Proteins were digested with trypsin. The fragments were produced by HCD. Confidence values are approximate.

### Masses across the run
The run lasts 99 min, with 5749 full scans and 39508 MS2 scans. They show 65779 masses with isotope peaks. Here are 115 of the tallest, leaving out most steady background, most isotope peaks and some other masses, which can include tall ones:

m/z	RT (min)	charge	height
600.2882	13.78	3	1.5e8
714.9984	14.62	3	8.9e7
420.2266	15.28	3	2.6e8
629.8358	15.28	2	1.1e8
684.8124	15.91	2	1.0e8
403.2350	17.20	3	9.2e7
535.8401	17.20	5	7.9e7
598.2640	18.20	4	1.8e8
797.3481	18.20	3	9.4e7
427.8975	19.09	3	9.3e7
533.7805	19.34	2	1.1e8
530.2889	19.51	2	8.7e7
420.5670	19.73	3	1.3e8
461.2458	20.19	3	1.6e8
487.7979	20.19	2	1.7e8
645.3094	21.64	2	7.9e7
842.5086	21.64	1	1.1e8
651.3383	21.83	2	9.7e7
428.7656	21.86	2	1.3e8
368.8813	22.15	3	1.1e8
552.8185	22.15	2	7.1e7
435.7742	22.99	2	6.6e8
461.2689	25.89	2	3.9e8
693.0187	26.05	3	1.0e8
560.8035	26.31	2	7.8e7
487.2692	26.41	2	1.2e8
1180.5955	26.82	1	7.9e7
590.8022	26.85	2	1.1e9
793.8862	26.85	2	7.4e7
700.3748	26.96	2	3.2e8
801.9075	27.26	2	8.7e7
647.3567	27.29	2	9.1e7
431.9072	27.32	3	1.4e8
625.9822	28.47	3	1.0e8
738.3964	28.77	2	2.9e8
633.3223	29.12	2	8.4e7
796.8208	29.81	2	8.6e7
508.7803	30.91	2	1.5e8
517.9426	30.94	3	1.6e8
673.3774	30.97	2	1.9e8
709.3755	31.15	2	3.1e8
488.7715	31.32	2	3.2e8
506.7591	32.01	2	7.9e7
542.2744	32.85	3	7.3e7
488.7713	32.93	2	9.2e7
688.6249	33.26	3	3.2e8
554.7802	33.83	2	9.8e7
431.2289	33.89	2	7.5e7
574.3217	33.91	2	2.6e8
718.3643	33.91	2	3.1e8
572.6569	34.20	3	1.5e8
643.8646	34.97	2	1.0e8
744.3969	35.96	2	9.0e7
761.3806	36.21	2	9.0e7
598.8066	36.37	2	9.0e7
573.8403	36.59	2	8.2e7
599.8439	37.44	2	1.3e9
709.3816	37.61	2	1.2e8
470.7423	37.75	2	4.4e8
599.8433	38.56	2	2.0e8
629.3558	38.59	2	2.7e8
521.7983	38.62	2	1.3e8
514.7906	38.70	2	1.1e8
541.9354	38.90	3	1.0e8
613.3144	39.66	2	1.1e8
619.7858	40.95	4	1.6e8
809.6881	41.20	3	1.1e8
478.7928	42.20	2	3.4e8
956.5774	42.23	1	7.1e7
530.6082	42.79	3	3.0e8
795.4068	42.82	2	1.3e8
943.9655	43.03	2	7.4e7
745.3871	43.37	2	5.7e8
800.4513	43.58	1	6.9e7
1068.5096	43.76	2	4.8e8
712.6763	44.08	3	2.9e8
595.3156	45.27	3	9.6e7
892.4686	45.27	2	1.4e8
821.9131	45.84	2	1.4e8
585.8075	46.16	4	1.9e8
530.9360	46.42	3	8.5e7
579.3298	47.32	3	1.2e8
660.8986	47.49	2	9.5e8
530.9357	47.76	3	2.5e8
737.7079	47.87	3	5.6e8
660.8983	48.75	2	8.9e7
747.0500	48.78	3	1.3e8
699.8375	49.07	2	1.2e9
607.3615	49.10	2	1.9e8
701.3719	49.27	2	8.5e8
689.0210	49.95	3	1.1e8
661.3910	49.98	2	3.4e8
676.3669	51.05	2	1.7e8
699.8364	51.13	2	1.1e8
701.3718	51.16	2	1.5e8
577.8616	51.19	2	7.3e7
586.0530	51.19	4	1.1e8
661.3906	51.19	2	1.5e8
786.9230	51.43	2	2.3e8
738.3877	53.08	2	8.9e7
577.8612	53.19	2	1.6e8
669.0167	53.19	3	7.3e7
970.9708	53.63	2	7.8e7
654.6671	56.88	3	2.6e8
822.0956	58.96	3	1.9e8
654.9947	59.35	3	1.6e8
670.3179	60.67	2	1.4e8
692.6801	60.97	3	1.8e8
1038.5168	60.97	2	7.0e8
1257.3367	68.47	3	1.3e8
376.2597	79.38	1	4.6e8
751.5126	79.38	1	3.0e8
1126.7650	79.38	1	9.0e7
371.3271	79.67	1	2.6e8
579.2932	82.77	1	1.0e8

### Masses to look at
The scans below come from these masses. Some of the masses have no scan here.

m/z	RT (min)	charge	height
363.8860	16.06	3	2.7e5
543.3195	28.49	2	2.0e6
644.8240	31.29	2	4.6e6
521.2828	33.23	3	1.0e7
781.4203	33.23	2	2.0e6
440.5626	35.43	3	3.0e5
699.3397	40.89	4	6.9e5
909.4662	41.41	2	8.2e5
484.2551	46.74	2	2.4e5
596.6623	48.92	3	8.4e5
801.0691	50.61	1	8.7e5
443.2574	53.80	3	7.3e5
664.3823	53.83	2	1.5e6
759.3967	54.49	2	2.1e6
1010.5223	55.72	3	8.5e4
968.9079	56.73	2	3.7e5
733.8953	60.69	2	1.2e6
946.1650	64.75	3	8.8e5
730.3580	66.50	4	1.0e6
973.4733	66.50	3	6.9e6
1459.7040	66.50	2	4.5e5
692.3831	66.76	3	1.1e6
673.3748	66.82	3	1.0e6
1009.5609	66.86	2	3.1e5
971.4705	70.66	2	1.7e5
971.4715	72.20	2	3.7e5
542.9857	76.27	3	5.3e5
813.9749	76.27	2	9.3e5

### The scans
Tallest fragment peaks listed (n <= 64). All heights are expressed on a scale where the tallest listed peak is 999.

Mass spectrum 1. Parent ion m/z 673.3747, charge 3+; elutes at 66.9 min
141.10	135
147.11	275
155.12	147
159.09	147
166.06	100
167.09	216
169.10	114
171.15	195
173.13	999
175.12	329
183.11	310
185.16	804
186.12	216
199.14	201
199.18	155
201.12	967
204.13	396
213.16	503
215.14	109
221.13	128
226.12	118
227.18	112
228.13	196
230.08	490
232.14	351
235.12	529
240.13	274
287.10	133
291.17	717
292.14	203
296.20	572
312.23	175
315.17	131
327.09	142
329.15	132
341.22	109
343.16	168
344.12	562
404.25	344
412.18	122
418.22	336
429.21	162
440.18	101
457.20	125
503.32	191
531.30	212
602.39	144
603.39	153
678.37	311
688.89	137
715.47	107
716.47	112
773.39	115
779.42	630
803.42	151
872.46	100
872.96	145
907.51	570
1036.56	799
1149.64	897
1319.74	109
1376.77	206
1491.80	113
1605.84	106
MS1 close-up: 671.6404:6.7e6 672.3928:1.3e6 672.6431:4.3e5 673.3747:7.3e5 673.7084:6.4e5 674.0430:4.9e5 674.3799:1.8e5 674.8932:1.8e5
Assignment: LSLVNDGGIIEKTFLWGR
Probability: 0.99
Peak labels: 159.09 imm W, 173.13 a2, 175.12 y1, 183.11 b2-H2O, 185.16 internal LV-CO, 199.18 internal II-CO, 201.12 b2, 213.16 internal LV, 227.18 internal II, 228.13 internal GGI, 230.08 internal ND, 232.14 y2, 287.10 internal NDG, 296.20 b3-H2O, 329.15 internal VND, 341.22 internal GGII, 343.16 internal DGGI, 344.12 internal NDGG, 418.22 y3, 531.30 y4, 678.37 y5, 688.89 y12^2+, 779.42 y6, 803.42 y14^2+, 907.51 y7, 1036.56 y8, 1149.64 y9, 1319.74 y11, 1376.77 y12, 1491.80 y13, 1605.84 y14

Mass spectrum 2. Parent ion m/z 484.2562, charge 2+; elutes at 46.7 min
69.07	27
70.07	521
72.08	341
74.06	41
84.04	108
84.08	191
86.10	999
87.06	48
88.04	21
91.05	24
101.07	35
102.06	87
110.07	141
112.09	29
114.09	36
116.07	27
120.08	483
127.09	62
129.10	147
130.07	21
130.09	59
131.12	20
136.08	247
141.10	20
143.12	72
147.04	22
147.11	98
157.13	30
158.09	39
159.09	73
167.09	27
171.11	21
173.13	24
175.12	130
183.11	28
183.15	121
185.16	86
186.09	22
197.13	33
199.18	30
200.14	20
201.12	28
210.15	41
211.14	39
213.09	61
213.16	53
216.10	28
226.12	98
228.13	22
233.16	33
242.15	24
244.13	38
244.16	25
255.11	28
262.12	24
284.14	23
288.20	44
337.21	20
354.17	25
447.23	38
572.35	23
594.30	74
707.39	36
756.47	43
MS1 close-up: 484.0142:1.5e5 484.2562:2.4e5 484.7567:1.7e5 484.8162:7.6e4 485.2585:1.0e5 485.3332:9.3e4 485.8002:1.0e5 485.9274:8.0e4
Assignment: YPIFGGWK
Probability: 0.98
Peak labels: 70.07 imm P, 84.08 imm K-NH3, 86.10 imm L/I, 120.08 imm F, 129.10 y1-H2O, 130.09 y1-NH3, 136.08 imm Y, 147.11 y1, 159.09 imm W, 183.15 internal PI-CO, 211.14 internal PI, 262.12 internal FGG, 447.23 y4, 594.30 y5, 707.39 y6

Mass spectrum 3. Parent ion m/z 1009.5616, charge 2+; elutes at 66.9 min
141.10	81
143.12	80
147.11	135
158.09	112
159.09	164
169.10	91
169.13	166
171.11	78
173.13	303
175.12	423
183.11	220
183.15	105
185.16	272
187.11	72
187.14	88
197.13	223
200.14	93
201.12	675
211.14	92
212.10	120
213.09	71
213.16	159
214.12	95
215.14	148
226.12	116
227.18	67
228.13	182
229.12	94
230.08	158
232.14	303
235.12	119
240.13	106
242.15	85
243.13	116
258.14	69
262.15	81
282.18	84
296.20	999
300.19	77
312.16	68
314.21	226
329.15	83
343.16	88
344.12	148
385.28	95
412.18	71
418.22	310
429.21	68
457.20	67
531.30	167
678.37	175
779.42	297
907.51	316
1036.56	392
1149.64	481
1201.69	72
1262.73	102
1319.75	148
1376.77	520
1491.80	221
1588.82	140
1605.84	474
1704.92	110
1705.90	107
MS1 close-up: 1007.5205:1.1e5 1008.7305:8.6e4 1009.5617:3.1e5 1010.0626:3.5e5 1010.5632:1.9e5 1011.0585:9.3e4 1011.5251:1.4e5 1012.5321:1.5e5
The same neutral mass as scan 1, at another charge and at about the same time. Recurring here: scan 1's y6, y7, y8, y9, y11, y12, y13 and y14.
Assignment: LSLVNDGGIIEKTFLWGR
Probability: 0.99
Peak labels: 143.12 internal GI-CO, 158.09 y1-NH3, 159.09 imm W, 171.11 internal GI, 173.13 a2, 175.12 y1, 183.11 b2-H2O, 185.16 internal LV-CO, 201.12 b2, 213.16 internal LV, 214.12 internal VN, 215.14 internal IE-CO, 227.18 internal II, 228.13 internal GGI, 230.08 internal ND, 232.14 y2, 243.13 internal IE, 282.18 internal SLV-H2O, 296.20 b3-H2O, 300.19 internal SLV, 314.21 b3, 329.15 internal VND, 343.16 internal DGGI, 344.12 internal NDGG, 418.22 y3, 531.30 y4, 678.37 y5, 779.42 y6, 907.51 y7, 1036.56 y8, 1149.64 y9, 1262.73 y10, 1319.75 y11, 1376.77 y12, 1491.80 y13, 1588.82 y14-NH3, 1605.84 y14, 1704.92 y15

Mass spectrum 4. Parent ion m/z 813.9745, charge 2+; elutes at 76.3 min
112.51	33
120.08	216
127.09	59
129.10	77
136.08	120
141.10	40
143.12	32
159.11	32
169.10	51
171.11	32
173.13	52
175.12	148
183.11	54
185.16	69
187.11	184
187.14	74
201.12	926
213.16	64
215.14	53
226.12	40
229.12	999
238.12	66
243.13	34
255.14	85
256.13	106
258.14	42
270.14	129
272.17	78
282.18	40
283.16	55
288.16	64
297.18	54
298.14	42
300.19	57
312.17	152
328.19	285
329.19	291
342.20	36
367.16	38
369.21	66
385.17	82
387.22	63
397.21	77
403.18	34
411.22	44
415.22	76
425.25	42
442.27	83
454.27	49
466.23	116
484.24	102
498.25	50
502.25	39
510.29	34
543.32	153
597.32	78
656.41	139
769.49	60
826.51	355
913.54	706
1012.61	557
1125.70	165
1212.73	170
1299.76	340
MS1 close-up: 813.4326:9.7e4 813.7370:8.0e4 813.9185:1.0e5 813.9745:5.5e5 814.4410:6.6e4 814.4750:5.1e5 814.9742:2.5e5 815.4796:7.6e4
Assignment: DLVSSLVSGLLTIGPR
Probability: 0.99
Peak labels: 143.12 internal GL-CO, 159.11 internal VS-CO, 169.10 internal VS-H2O, 171.11 internal GL, 175.12 y1, 185.16 internal LV-CO, 187.11 internal VS, 187.14 internal LT-CO, 201.12 a2, 213.16 internal LV, 215.14 internal LT, 229.12 b2, 255.14 y2-NH3, 258.14 internal SGL, 270.14 internal SSL-H2O, 272.17 y2, 288.16 internal SSL, 300.19 a3, 312.17 y3-NH3, 328.19 b3, 329.19 y3, 369.21 internal TIGP, 387.22 a4, 397.21 b4-H2O, 415.22 b4, 425.25 y4-NH3, 442.27 y4, 484.24 b5-H2O, 502.25 b5, 543.32 y5, 597.32 b6-H2O, 656.41 y6, 769.49 y7, 826.51 y8, 913.54 y9, 1012.61 y10, 1125.70 y11, 1212.73 y12, 1299.76 y13

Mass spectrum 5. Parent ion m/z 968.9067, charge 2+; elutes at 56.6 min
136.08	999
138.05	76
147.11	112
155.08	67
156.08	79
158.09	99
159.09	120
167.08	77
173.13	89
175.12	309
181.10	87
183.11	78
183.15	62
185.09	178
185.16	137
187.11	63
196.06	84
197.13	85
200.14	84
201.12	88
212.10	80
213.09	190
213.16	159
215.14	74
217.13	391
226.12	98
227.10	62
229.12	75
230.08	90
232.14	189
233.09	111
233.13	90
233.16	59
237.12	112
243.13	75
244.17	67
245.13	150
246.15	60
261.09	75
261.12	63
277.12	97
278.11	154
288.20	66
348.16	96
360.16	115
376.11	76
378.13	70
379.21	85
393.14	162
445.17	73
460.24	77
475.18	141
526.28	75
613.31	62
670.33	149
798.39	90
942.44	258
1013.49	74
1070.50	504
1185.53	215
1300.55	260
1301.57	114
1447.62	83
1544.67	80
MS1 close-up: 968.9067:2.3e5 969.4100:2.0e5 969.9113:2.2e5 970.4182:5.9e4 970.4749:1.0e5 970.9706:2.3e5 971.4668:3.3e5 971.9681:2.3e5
Assignment: YNDPFN[Deamidated]DGAGSQGSFFGR
Probability: 0.99
Peak labels: 136.08 imm Y, 158.09 y1-NH3, 175.12 y1, 185.09 internal DP-CO, 213.09 internal DP, 217.13 internal PF-CO, 230.08 internal ND, 232.14 y2, 245.13 internal PF, 261.09 b2-NH3, 278.11 b2, 360.16 internal DPF, 376.11 b3-NH3, 378.13 internal FN[Deamidated]D, 379.21 y3, 393.14 b3, 475.18 internal DPFN[Deamidated], 526.28 y4, 613.31 y5, 670.33 y6, 798.39 y7, 942.44 y9, 1013.49 y10, 1070.50 y11, 1185.53 y12, 1300.55 y13, 1447.62 y14, 1544.67 y15

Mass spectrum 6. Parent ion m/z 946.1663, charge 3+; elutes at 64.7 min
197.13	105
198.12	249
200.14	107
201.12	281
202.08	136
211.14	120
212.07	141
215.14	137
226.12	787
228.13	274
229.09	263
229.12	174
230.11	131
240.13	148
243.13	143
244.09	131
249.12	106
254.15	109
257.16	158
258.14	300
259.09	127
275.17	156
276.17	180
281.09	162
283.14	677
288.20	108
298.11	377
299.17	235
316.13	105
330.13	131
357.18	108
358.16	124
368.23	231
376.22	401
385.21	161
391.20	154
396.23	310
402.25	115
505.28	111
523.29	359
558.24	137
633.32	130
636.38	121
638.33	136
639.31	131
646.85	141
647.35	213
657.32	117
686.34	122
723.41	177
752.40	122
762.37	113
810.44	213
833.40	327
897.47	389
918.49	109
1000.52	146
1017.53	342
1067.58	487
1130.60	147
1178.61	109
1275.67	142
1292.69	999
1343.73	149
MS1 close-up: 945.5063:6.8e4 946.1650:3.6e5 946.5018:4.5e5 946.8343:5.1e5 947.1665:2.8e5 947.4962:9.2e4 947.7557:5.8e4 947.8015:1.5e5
Assignment: FKDLEEAIALNNSVPQGLSSSIFTQK
Probability: 0.99
Peak labels: 197.13 internal VP, 198.12 internal PQ-CO, 200.14 internal LN-CO, 201.12 internal LS, 202.08 internal NS, 215.14 internal LE-CO, 226.12 internal PQ, 228.13 internal LN, 229.09 internal NN, 229.12 internal DL, 230.11 internal TQ, 243.13 internal LE, 249.12 internal FT, 257.16 y2-H2O, 258.14 y2-NH3, 259.09 internal EE, 275.17 y2, 276.17 b2, 283.14 internal PQG, 298.11 internal NNS-H2O, 299.17 internal ALN, 316.13 internal NNS, 330.13 internal EEA, 358.16 internal DLE, 376.22 y3, 385.21 internal EAIA, 391.20 b3, 396.23 internal PQGL, 505.28 y4-H2O, 523.29 y4, 633.32 b5, 636.38 y5, 638.33 y12-NH3^2+, 646.85 y12^2+, 647.35 y12^2+ 13C, 723.41 y6, 762.37 b6, 810.44 y7, 833.40 b7, 897.47 y8, 1017.53 b9, 1067.58 y10, 1130.60 b10, 1178.61 y11-NH3, 1275.67 y12-NH3, 1292.69 y12

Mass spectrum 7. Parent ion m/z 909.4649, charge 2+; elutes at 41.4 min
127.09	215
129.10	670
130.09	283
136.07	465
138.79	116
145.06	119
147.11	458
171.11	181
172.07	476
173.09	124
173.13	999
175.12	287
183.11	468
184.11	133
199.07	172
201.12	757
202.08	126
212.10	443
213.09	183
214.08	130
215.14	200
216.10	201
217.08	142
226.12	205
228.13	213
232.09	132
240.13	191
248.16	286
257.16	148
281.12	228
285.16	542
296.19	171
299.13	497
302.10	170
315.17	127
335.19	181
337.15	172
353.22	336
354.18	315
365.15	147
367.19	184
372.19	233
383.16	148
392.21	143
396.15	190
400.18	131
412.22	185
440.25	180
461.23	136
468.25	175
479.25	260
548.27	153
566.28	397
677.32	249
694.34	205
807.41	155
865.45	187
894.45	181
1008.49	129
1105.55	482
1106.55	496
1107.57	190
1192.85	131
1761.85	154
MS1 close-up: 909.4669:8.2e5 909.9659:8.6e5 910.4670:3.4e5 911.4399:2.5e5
Assignment: ISINGLDPNSLQSSGSTK
Probability: 0.99
Peak labels: 129.10 y1-H2O, 130.09 y1-NH3, 147.11 y1, 173.13 a2, 183.11 b2-H2O, 201.12 b2, 214.08 internal SSG-H2O, 232.09 internal SSG, 248.16 y2, 281.12 internal PNS-H2O, 285.16 internal ING, 296.19 b3-H2O, 299.13 internal PNS, 315.17 internal SIN, 335.19 y3, 392.21 y4, 400.18 internal NGLD, 412.22 internal PNSL, 461.23 y5-H2O, 468.25 b5-NH3, 479.25 y5, 548.27 y6-H2O, 566.28 y6, 677.32 y7-NH3, 694.34 y7, 807.41 y8, 894.45 y9, 1008.49 y10, 1105.55 y11, 1106.55 y11 13C, 1107.57 b11-NH3

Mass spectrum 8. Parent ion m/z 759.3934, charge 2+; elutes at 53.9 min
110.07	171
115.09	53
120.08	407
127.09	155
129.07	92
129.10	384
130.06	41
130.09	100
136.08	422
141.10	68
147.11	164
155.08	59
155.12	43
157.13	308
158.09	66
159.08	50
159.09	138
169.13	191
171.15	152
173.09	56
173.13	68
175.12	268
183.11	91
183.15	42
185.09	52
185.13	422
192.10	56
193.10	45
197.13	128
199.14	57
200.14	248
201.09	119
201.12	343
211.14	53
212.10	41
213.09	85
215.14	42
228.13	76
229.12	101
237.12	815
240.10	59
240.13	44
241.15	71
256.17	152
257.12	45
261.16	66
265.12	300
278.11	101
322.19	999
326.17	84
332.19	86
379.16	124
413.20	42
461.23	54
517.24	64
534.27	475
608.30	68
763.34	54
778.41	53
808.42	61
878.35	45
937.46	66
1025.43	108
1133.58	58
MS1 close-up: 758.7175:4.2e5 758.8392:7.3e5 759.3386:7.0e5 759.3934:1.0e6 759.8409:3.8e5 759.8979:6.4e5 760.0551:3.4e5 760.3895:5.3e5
Assignment: ALAEPVESLFEAGGK
Probability: 0.99
Peak labels: 120.08 imm F, 129.10 y1-H2O, 130.09 y1-NH3, 147.11 y1, 157.13 a2, 185.13 b2, 256.17 b3, 261.16 y3, 326.17 internal EPV, 332.19 y4, 413.20 internal PVES, 461.23 y5, 608.30 y6, 808.42 y8, 937.46 y9, 1133.58 y11
Probable second peptide in the scan: TYNIFDNDPDFR (2+, m/z 758.84): 175.12 y1, 265.12 b2, 322.19 y2, 379.16 b3, 534.27 y4, 763.34 y6, 1025.43 y8

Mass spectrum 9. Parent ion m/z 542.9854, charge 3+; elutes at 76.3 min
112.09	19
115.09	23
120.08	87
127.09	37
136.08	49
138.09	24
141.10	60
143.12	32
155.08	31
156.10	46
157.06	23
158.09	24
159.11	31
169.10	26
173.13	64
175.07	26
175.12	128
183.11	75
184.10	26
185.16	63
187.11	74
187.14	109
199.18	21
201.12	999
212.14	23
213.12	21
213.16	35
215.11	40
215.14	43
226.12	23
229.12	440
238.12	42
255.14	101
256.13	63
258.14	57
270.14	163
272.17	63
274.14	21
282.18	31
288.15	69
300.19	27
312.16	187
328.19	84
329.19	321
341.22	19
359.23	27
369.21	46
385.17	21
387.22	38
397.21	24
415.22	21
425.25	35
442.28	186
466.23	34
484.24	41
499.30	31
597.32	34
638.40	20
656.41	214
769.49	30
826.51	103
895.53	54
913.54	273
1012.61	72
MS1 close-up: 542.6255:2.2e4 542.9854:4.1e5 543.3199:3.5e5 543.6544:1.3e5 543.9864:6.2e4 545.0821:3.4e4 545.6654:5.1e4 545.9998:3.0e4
Same neutral mass as scan 4, at another charge and at about the same time. Shared peaks include that scan's y2, y3, y4, y6, y7, y8, y9 and y10.
Assignment: DLVSSLVSGLLTIGPR
Probability: 0.99
Peak labels: 112.09 imm R-NH3, 127.09 internal GP-CO, 155.08 internal GP, 157.06 internal SS-H2O, 158.09 y1-NH3, 159.11 internal VS-CO, 169.10 internal VS-H2O, 175.07 internal SS, 175.12 y1, 185.16 internal LV-CO, 187.11 internal VS, 187.14 internal LT-CO, 201.12 a2, 213.16 internal LV, 215.14 internal LT, 229.12 b2, 255.14 y2-NH3, 256.13 internal VSS-H2O, 258.14 internal SGL, 270.14 internal SSL-H2O, 272.17 y2, 274.14 internal VSS, 288.15 internal SSL, 300.19 a3, 312.16 y3-NH3, 328.19 b3, 329.19 y3, 369.21 internal TIGP, 387.22 a4, 397.21 b4-H2O, 415.22 b4, 425.25 y4-NH3, 442.28 y4, 484.24 b5-H2O, 597.32 b6-H2O, 638.40 y6-H2O, 656.41 y6, 769.49 y7, 826.51 y8, 895.53 y9-H2O, 913.54 y9, 1012.61 y10

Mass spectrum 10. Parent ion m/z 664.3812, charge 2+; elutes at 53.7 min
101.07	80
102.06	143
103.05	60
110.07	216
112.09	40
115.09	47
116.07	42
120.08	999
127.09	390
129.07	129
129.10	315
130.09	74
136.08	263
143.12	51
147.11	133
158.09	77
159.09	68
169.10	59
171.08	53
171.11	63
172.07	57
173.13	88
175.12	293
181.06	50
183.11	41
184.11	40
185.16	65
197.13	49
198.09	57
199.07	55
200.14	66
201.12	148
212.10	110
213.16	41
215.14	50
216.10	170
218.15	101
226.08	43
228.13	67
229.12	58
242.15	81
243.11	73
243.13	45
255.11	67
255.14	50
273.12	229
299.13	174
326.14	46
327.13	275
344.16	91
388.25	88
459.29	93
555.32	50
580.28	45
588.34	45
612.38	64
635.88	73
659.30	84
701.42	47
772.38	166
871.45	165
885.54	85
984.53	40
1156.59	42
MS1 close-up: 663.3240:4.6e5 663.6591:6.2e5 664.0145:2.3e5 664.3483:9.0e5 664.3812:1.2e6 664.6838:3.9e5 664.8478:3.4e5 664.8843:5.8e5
Assignment: TNGAVALLEAGLAK
Probability: 0.99
Peak labels: 102.06 imm E, 129.10 y1-H2O, 130.09 y1-NH3, 147.11 y1, 198.09 b2-H2O, 199.07 b2-NH3, 200.14 y2-H2O, 201.12 y2-NH3, 216.10 b2, 218.15 y2, 228.13 internal GAV, 242.15 internal AVA, 243.11 internal NGA, 255.11 b3-H2O, 273.12 b3, 326.14 b4-H2O, 327.13 b4-NH3, 344.16 b4, 388.25 y4, 459.29 y5, 588.34 y6, 701.42 y7, 885.54 y9

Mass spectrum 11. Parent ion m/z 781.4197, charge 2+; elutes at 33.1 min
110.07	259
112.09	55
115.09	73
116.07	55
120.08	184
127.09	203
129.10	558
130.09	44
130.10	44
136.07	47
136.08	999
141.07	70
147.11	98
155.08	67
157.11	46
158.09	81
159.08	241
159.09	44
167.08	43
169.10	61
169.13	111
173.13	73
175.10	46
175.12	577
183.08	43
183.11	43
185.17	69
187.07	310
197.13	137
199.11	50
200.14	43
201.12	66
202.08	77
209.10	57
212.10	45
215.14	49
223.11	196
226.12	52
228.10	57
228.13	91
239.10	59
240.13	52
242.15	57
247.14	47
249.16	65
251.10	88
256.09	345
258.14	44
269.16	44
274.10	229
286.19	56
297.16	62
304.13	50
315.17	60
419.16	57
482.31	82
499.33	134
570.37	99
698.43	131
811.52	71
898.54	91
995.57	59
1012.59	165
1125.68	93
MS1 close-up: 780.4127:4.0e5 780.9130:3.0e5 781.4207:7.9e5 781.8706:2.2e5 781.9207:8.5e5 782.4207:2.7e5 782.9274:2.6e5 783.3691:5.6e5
Assignment: DASYLNSLQAPVKR
Probability: 0.99
Peak labels: 112.09 imm R-NH3, 136.08 imm Y, 157.11 y1-H2O, 158.09 y1-NH3, 159.08 a2, 169.10 internal AP, 169.13 internal PV-CO, 173.13 internal SL-CO, 175.12 y1, 183.11 internal SL-H2O, 187.07 b2, 197.13 internal PV, 200.14 internal LN-CO, 201.12 internal SL, 202.08 internal NS, 223.11 internal SY-CO, 228.13 internal LN, 242.15 internal LQ, 251.10 internal SY, 256.09 b3-H2O, 274.10 b3, 286.19 y2-NH3, 297.16 internal QAP, 315.17 internal LNS, 419.16 b4-H2O, 482.31 y4-NH3, 499.33 y4, 570.37 y5, 698.43 y6, 811.52 y7, 898.54 y8, 995.57 y9-NH3, 1012.59 y9, 1125.68 y10

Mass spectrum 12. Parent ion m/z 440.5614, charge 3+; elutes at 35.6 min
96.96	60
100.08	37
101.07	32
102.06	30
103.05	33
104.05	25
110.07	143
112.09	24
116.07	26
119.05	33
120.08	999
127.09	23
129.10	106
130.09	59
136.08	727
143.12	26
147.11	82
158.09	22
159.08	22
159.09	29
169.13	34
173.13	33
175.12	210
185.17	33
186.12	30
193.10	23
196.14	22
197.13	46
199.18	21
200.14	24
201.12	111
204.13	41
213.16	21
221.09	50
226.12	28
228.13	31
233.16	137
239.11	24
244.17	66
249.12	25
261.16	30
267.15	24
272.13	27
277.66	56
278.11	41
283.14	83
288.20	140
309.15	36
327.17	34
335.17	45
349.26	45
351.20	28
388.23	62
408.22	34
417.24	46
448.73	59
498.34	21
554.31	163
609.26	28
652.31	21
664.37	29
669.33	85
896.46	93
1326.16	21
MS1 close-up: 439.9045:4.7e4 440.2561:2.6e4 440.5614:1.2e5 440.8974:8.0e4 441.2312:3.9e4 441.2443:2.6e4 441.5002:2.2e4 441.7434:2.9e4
Assignment: IFYGGLDHELR
Probability: 0.99
Peak labels: 102.06 imm E, 110.07 imm H, 112.09 imm R-NH3, 120.08 imm F, 136.08 imm Y, 158.09 y1-NH3, 175.12 y1, 193.10 internal YG-CO, 221.09 internal YG, 228.13 internal GGL, 233.16 a2, 261.16 b2, 277.66 y4^2+, 278.11 internal YGG, 288.20 y2, 335.17 y5^2+, 417.24 y3, 448.73 y8^2+, 554.31 y4, 652.31 y5-NH3, 669.33 y5, 896.46 y8

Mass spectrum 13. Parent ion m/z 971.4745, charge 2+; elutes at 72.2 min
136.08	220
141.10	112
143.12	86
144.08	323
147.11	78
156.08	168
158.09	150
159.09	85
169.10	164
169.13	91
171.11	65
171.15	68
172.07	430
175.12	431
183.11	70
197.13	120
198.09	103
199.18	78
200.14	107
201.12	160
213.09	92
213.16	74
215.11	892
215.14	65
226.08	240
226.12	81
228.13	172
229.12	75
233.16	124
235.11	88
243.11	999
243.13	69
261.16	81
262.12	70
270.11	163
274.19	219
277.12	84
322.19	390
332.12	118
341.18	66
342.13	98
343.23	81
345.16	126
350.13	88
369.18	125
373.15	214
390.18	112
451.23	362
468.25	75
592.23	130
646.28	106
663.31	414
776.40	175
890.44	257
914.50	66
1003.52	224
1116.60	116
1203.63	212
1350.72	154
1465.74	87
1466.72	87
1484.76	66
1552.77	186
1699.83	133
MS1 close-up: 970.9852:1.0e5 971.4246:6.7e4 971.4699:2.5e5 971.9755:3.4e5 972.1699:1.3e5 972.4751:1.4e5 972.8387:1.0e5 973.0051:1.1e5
Assignment: [Carbamidomethyl]-NAFSDFSLLNLPDEFR
Probability: 0.85
Peak labels: 144.08 a1, 158.09 y1-NH3, 172.07 b1, 175.12 y1, 183.11 internal SL-H2O, 200.14 internal LN-CO, 201.12 internal SL, 213.09 internal PD, 215.11 a2, 226.08 b2-NH3, 228.13 internal LN, 235.11 internal FS, 243.11 b2, 277.12 internal EF, 322.19 y2, 332.12 internal FSD-H2O, 342.13 internal PDE, 350.13 internal FSD, 373.15 b3-NH3, 390.18 b3, 451.23 y3, 592.23 b5, 646.28 y5-NH3, 663.31 y5, 776.40 y6, 890.44 y7, 1003.52 y8, 1116.60 y9, 1203.63 y10, 1350.72 y11, 1465.74 y12, 1552.77 y13, 1699.83 y14

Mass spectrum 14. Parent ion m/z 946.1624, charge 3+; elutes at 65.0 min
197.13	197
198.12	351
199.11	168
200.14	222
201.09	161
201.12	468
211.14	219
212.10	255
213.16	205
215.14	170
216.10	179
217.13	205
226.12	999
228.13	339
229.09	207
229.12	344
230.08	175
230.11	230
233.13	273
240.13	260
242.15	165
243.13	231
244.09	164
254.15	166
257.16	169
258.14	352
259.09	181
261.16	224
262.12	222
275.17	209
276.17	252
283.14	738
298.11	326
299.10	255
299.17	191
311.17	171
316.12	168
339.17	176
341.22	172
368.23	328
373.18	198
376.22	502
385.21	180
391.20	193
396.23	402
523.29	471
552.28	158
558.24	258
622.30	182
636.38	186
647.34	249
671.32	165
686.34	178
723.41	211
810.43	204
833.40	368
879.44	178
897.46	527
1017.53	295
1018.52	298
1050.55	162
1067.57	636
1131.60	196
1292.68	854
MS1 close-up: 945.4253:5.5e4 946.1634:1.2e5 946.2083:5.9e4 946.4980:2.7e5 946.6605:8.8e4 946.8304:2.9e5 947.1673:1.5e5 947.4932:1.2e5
Same precursor as scan 6 and at about the same time. Recurring here: that scan's y3, y4, y5, y6, y7, y8, y10 and y12.
Assignment: FKDLEEAIALNNSVPQGLSSSIFTQK
Probability: 0.99
Peak labels: 257.16 y2-H2O, 258.14 y2-NH3, 275.17 y2, 276.17 b2, 283.14 internal PQG, 298.11 internal NNS-H2O, 299.17 internal ALN, 316.12 internal NNS, 373.18 b3-H2O, 376.22 y3, 385.21 internal EAIA, 391.20 b3, 396.23 internal PQGL, 523.29 y4, 636.38 y5, 671.32 b12-NH3^2+, 723.41 y6, 810.43 y7, 833.40 b7, 879.44 y8-H2O, 897.46 y8, 1017.53 b9, 1018.52 b9 13C, 1050.55 y10-NH3, 1067.57 y10, 1292.68 y12

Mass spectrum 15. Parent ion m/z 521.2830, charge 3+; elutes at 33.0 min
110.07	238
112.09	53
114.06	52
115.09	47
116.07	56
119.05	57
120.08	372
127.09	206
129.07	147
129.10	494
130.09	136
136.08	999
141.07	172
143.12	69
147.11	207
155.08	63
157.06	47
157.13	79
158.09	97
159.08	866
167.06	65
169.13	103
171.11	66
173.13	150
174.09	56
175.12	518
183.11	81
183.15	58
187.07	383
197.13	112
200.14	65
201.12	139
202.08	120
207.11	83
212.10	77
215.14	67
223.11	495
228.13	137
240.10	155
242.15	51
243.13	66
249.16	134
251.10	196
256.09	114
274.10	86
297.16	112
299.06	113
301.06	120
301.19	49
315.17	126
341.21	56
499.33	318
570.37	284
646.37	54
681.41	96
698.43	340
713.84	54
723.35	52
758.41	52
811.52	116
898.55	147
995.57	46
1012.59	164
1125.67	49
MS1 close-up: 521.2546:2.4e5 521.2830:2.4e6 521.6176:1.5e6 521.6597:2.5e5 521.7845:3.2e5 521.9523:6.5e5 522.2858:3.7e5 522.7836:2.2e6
Same neutral mass as scan 11, in a different charge state and at about the same time. Recurring here: scan 11's y1, y4, y5, y6, y7, y8, y9 and y10.
Assignment: DASYLNSLQAPVKR
Probability: 0.99
Peak labels: 112.09 imm R-NH3, 136.08 imm Y, 158.09 y1-NH3, 159.08 a2, 169.13 internal PV-CO, 173.13 internal SL-CO, 174.09 internal NS-CO, 175.12 y1, 183.11 internal SL-H2O, 187.07 b2, 197.13 internal PV, 200.14 internal LN-CO, 201.12 internal SL, 202.08 internal NS, 223.11 internal SY-CO, 228.13 internal LN, 242.15 internal LQ, 251.10 internal SY, 256.09 b3-H2O, 274.10 b3, 297.16 internal QAP, 315.17 internal LNS, 341.21 y6-NH3^2+, 499.33 y4, 570.37 y5, 681.41 y6-NH3, 698.43 y6, 811.52 y7, 898.55 y8, 995.57 y9-NH3, 1012.59 y9, 1125.67 y10

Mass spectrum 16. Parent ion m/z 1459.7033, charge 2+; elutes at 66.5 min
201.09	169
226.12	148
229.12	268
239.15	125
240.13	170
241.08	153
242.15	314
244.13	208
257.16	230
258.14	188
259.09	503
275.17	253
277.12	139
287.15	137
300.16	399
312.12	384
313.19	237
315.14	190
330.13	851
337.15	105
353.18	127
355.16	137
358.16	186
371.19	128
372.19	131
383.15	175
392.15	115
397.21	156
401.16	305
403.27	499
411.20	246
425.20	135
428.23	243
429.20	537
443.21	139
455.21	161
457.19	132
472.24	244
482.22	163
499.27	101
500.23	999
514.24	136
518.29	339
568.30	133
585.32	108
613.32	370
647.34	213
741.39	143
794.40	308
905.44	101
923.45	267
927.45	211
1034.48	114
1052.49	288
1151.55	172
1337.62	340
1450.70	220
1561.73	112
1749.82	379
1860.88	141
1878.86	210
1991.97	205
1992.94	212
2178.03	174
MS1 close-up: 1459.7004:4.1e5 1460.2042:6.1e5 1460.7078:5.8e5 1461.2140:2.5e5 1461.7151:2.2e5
Assignment: AVEEAIQWLEGNQLGEVEEFEDKQK
Probability: 0.98
Peak labels: 201.09 internal EA, 229.12 internal VE, 241.08 internal EE-H2O, 242.15 internal IQ, 244.13 internal DK, 257.16 y2-H2O, 258.14 y2-NH3, 259.09 internal EE, 275.17 y2, 277.12 internal EF, 287.15 internal QW-CO, 300.16 b3, 312.12 internal EEA-H2O, 313.19 internal AIQ, 315.14 internal QW, 330.13 internal EEA, 358.16 internal VEE, 372.19 internal DKQ, 392.15 internal FED, 403.27 y3, 428.23 internal IQW, 429.20 b4, 443.21 internal EEAI, 472.24 a5, 482.22 b5-H2O, 499.27 internal AIQW, 500.23 b5, 518.29 y4, 585.32 a6, 613.32 b6, 647.34 y5, 794.40 y6, 905.44 y7-H2O, 923.45 y7, 927.45 b8, 1034.48 y8-H2O, 1052.49 y8, 1151.55 y9, 1337.62 y11, 1450.70 y12, 1561.73 y13-NH3, 1749.82 y15, 1860.88 y16-H2O, 1878.86 y16, 1991.97 y17, 2178.03 y18

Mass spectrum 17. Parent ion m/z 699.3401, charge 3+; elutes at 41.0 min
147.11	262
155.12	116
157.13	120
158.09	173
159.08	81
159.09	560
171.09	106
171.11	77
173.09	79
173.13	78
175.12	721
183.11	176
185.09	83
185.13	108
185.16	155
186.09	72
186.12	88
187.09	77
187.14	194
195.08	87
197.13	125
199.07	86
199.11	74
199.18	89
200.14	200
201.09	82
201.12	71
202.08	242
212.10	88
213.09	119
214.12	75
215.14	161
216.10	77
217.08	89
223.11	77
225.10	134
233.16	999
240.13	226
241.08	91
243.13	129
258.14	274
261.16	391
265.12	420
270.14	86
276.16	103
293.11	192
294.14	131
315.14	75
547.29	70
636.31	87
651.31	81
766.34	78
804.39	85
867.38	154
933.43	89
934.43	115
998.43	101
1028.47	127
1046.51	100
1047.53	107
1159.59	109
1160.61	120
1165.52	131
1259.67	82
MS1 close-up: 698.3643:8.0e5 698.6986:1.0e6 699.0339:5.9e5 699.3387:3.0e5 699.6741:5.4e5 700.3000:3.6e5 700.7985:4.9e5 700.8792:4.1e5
Assignment: FLAAESNVVHSYAASC[Carbamidomethyl]IEK
Probability: 0.85
Peak labels: 147.11 y1, 233.16 a2, 258.14 y2-H2O, 261.16 b2, 276.16 y2, 636.31 y5, 651.31 b12-NH3^2+, 1028.47 y9

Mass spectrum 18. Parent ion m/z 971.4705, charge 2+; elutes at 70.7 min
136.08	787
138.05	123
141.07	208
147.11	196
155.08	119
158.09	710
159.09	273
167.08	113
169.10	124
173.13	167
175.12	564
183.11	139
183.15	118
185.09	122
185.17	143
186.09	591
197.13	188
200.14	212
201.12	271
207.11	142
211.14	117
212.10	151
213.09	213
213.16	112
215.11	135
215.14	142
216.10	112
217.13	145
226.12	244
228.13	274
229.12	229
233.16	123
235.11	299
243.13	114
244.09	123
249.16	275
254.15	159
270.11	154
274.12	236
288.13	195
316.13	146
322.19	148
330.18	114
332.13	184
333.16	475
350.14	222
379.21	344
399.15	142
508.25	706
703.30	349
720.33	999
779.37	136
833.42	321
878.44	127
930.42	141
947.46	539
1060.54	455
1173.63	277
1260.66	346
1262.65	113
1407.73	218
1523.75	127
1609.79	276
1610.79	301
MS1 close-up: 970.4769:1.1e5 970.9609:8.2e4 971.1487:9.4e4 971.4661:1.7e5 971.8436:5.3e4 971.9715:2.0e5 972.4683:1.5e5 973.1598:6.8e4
Assignment: NAFSDFSLLNLPDE[Carbamidomethyl]FR
Probability: 0.70
Peak labels: 158.09 a2, 173.13 internal SL-CO, 175.12 y1, 183.11 internal SL-H2O, 183.15 internal LP-CO, 185.09 internal PD-CO, 186.09 b2, 200.14 internal LN-CO, 201.12 internal SL, 207.11 internal FS-CO, 211.14 internal LP, 213.09 internal PD, 228.13 internal LN, 235.11 internal FS, 316.13 b3-NH3, 322.19 y2, 332.13 internal FSD-H2O, 333.16 b3, 350.14 internal FSD, 399.15 internal PDE[Carbamidomethyl], 508.25 y3, 703.30 y5-NH3, 720.33 y5, 833.42 y6, 947.46 y7, 1060.54 y8, 1173.63 y9, 1260.66 y10, 1407.73 y11, 1609.79 y13, 1610.79 y13 13C

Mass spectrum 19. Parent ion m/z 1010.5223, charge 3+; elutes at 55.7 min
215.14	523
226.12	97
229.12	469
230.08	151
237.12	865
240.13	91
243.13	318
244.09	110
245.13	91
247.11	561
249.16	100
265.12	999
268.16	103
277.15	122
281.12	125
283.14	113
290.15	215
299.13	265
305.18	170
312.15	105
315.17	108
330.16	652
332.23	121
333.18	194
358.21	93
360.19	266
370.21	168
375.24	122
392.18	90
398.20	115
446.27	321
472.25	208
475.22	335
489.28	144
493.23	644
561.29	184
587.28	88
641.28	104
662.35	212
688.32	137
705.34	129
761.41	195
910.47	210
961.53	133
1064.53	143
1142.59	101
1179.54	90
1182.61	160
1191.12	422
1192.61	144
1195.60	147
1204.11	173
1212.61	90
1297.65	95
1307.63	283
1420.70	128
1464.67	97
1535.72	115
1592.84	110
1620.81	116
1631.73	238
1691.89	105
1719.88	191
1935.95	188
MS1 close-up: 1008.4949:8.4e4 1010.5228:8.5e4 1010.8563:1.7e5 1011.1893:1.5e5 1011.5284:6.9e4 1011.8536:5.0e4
Assignment: unassigned

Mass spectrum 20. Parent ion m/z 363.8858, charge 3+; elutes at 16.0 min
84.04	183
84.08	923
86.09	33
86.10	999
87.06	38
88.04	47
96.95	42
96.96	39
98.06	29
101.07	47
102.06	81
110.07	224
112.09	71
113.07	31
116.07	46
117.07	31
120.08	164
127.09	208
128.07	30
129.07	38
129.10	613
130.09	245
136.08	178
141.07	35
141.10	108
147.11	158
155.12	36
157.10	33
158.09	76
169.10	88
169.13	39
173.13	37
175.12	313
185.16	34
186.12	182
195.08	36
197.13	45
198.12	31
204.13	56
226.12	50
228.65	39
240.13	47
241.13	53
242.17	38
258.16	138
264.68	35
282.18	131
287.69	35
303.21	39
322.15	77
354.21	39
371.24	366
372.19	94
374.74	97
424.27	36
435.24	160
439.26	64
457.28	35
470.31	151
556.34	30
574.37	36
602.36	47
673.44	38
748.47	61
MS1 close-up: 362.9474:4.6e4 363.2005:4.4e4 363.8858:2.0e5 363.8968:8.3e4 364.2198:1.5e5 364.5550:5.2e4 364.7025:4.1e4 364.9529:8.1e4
Assignment: IK[Carbamidomethyl]GTVVLM[Oxidation]R
Probability: 0.45
Next best: [Carbamidomethyl]-IKGTVVLM[Oxidation]R - 0.15
Peak labels for the first candidate: 86.10 imm L/I, 112.09 imm R-NH3, 141.10 b2-H2O^2+, 158.09 y1-NH3, 175.12 y1, 258.16 y2-CH4SO, 282.18 b2-NH3, 322.15 y2, 371.24 y3-CH4SO, 435.24 y3, 439.26 b4-H2O, 457.28 b4, 470.31 y4-CH4SO, 556.34 b5

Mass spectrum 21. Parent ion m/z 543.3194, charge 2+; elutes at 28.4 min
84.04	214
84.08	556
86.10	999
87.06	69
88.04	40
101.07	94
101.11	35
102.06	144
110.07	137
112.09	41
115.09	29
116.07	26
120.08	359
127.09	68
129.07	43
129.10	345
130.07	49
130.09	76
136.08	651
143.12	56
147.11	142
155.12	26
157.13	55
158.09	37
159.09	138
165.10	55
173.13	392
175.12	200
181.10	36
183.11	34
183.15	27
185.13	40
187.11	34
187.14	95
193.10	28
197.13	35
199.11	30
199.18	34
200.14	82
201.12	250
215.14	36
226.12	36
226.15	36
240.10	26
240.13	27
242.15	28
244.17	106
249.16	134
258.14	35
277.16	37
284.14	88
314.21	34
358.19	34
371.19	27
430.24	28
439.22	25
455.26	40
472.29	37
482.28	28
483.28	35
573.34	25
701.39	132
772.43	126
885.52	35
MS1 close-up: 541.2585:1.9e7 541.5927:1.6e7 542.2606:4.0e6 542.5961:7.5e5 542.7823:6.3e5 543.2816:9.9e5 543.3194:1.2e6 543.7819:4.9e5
Assignment: SLLKGDSPIR
Probability: 0.99
Peak labels: 84.08 imm K-NH3, 86.10 imm L/I, 88.04 imm D, 101.11 imm K, 112.09 imm R-NH3, 158.09 y1-NH3, 173.13 a2, 175.12 y1, 183.11 b2-H2O, 201.12 b2, 314.21 b3, 455.26 y4-NH3, 472.29 y4, 772.43 y7, 885.52 y8

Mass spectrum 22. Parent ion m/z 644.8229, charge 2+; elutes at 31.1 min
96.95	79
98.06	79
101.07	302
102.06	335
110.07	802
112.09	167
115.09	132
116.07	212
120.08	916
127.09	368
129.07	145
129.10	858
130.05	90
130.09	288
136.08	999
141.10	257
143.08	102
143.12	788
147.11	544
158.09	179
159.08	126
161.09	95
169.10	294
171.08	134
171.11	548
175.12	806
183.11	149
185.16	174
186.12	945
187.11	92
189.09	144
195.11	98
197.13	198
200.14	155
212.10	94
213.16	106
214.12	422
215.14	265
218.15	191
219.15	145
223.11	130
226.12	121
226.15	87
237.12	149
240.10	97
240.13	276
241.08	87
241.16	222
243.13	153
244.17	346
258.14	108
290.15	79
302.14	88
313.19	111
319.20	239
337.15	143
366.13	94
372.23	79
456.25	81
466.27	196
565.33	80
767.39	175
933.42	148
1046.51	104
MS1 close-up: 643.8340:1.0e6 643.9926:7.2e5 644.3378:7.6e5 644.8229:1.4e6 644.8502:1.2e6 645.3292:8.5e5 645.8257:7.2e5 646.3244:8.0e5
Assignment: VASTYSDVFTAK
Probability: 0.99
Peak labels: 120.08 imm F, 129.10 y1-H2O, 130.09 y1-NH3, 136.08 imm Y, 143.12 a2, 147.11 y1, 171.11 b2, 200.14 y2-H2O, 218.15 y2, 240.13 b3-H2O, 258.14 b3, 302.14 internal SDV, 319.20 y3, 366.13 internal YSD, 466.27 y4, 565.33 y5, 767.39 y7

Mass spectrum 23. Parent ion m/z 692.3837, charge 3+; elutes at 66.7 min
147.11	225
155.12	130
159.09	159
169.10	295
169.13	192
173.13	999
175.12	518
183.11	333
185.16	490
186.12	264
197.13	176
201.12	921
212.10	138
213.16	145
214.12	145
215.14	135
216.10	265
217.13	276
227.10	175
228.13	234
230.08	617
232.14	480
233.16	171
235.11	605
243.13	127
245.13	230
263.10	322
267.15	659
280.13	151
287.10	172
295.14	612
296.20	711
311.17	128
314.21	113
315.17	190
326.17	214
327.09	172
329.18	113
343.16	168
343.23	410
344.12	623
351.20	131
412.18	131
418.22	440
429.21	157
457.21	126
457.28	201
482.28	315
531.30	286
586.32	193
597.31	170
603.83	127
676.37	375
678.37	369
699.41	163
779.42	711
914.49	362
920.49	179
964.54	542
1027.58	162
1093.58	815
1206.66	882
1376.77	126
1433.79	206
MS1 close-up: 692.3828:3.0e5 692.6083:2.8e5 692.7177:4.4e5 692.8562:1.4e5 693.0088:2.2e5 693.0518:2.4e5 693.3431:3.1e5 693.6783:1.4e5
Against scan 3, this peptide measures about 57.02 Da heavier. The peaks in common include that scan's b2, b3, y1, y2, y3, y4, y5 and y6. Shifted by that mass: scan 3's y7 to 964.54, y8 to 1093.58, y9 to 1206.66, y11 to 1376.77, y12 to 1433.79.
Assignment: LSLVNDGGIIEK[Carbamidomethyl]TFLWGR
Probability: 0.75
Peak labels: 159.09 imm W, 173.13 a2, 175.12 y1, 183.11 b2-H2O, 185.16 internal LV-CO, 186.12 internal VN-CO, 201.12 b2, 213.16 internal LV, 214.12 internal VN, 215.14 internal IE-CO, 228.13 internal GGI, 230.08 internal ND, 232.14 y2, 243.13 internal IE, 287.10 internal NDG, 296.20 b3-H2O, 314.21 b3, 315.17 internal EK[Carbamidomethyl], 343.16 internal DGGI, 344.12 internal NDGG, 418.22 y3, 531.30 y4, 603.83 y9^2+, 678.37 y5, 779.42 y6, 964.54 y7, 1093.58 y8, 1206.66 y9, 1376.77 y11, 1433.79 y12

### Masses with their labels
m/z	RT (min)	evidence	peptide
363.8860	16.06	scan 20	IK[Carbamidomethyl]GTVVLM[Oxidation]R (only a guess)
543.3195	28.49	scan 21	SLLKGDSPIR
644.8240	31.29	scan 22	VASTYSDVFTAK
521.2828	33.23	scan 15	DASYLNSLQAPVKR
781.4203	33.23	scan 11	DASYLNSLQAPVKR
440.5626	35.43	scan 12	IFYGGLDHELR
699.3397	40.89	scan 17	FLAAESNVVHSYAASC[Carbamidomethyl]IEK
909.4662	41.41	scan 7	ISINGLDPNSLQSSGSTK
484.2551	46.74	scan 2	YPIFGGWK
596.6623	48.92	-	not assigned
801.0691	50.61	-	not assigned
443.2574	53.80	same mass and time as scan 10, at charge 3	TNGAVALLEAGLAK
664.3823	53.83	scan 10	TNGAVALLEAGLAK
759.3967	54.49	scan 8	ALAEPVESLFEAGGK
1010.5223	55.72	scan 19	not assigned
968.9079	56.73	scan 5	YNDPFN[Deamidated]DGAGSQGSFFGR
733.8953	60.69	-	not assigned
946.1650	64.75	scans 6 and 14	FKDLEEAIALNNSVPQGLSSSIFTQK
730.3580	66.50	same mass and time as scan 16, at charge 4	AVEEAIQWLEGNQLGEVEEFEDKQK
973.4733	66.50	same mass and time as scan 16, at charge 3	AVEEAIQWLEGNQLGEVEEFEDKQK
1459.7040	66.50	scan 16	AVEEAIQWLEGNQLGEVEEFEDKQK
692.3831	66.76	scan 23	LSLVNDGGIIEK[Carbamidomethyl]TFLWGR (uncertain)
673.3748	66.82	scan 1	LSLVNDGGIIEKTFLWGR
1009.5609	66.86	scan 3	LSLVNDGGIIEKTFLWGR
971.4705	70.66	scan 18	NAFSDFSLLNLPDE[Carbamidomethyl]FR (uncertain)
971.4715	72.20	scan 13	[Carbamidomethyl]-NAFSDFSLLNLPDEFR
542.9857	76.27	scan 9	DLVSSLVSGLLTIGPR
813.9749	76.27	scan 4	DLVSSLVSGLLTIGPR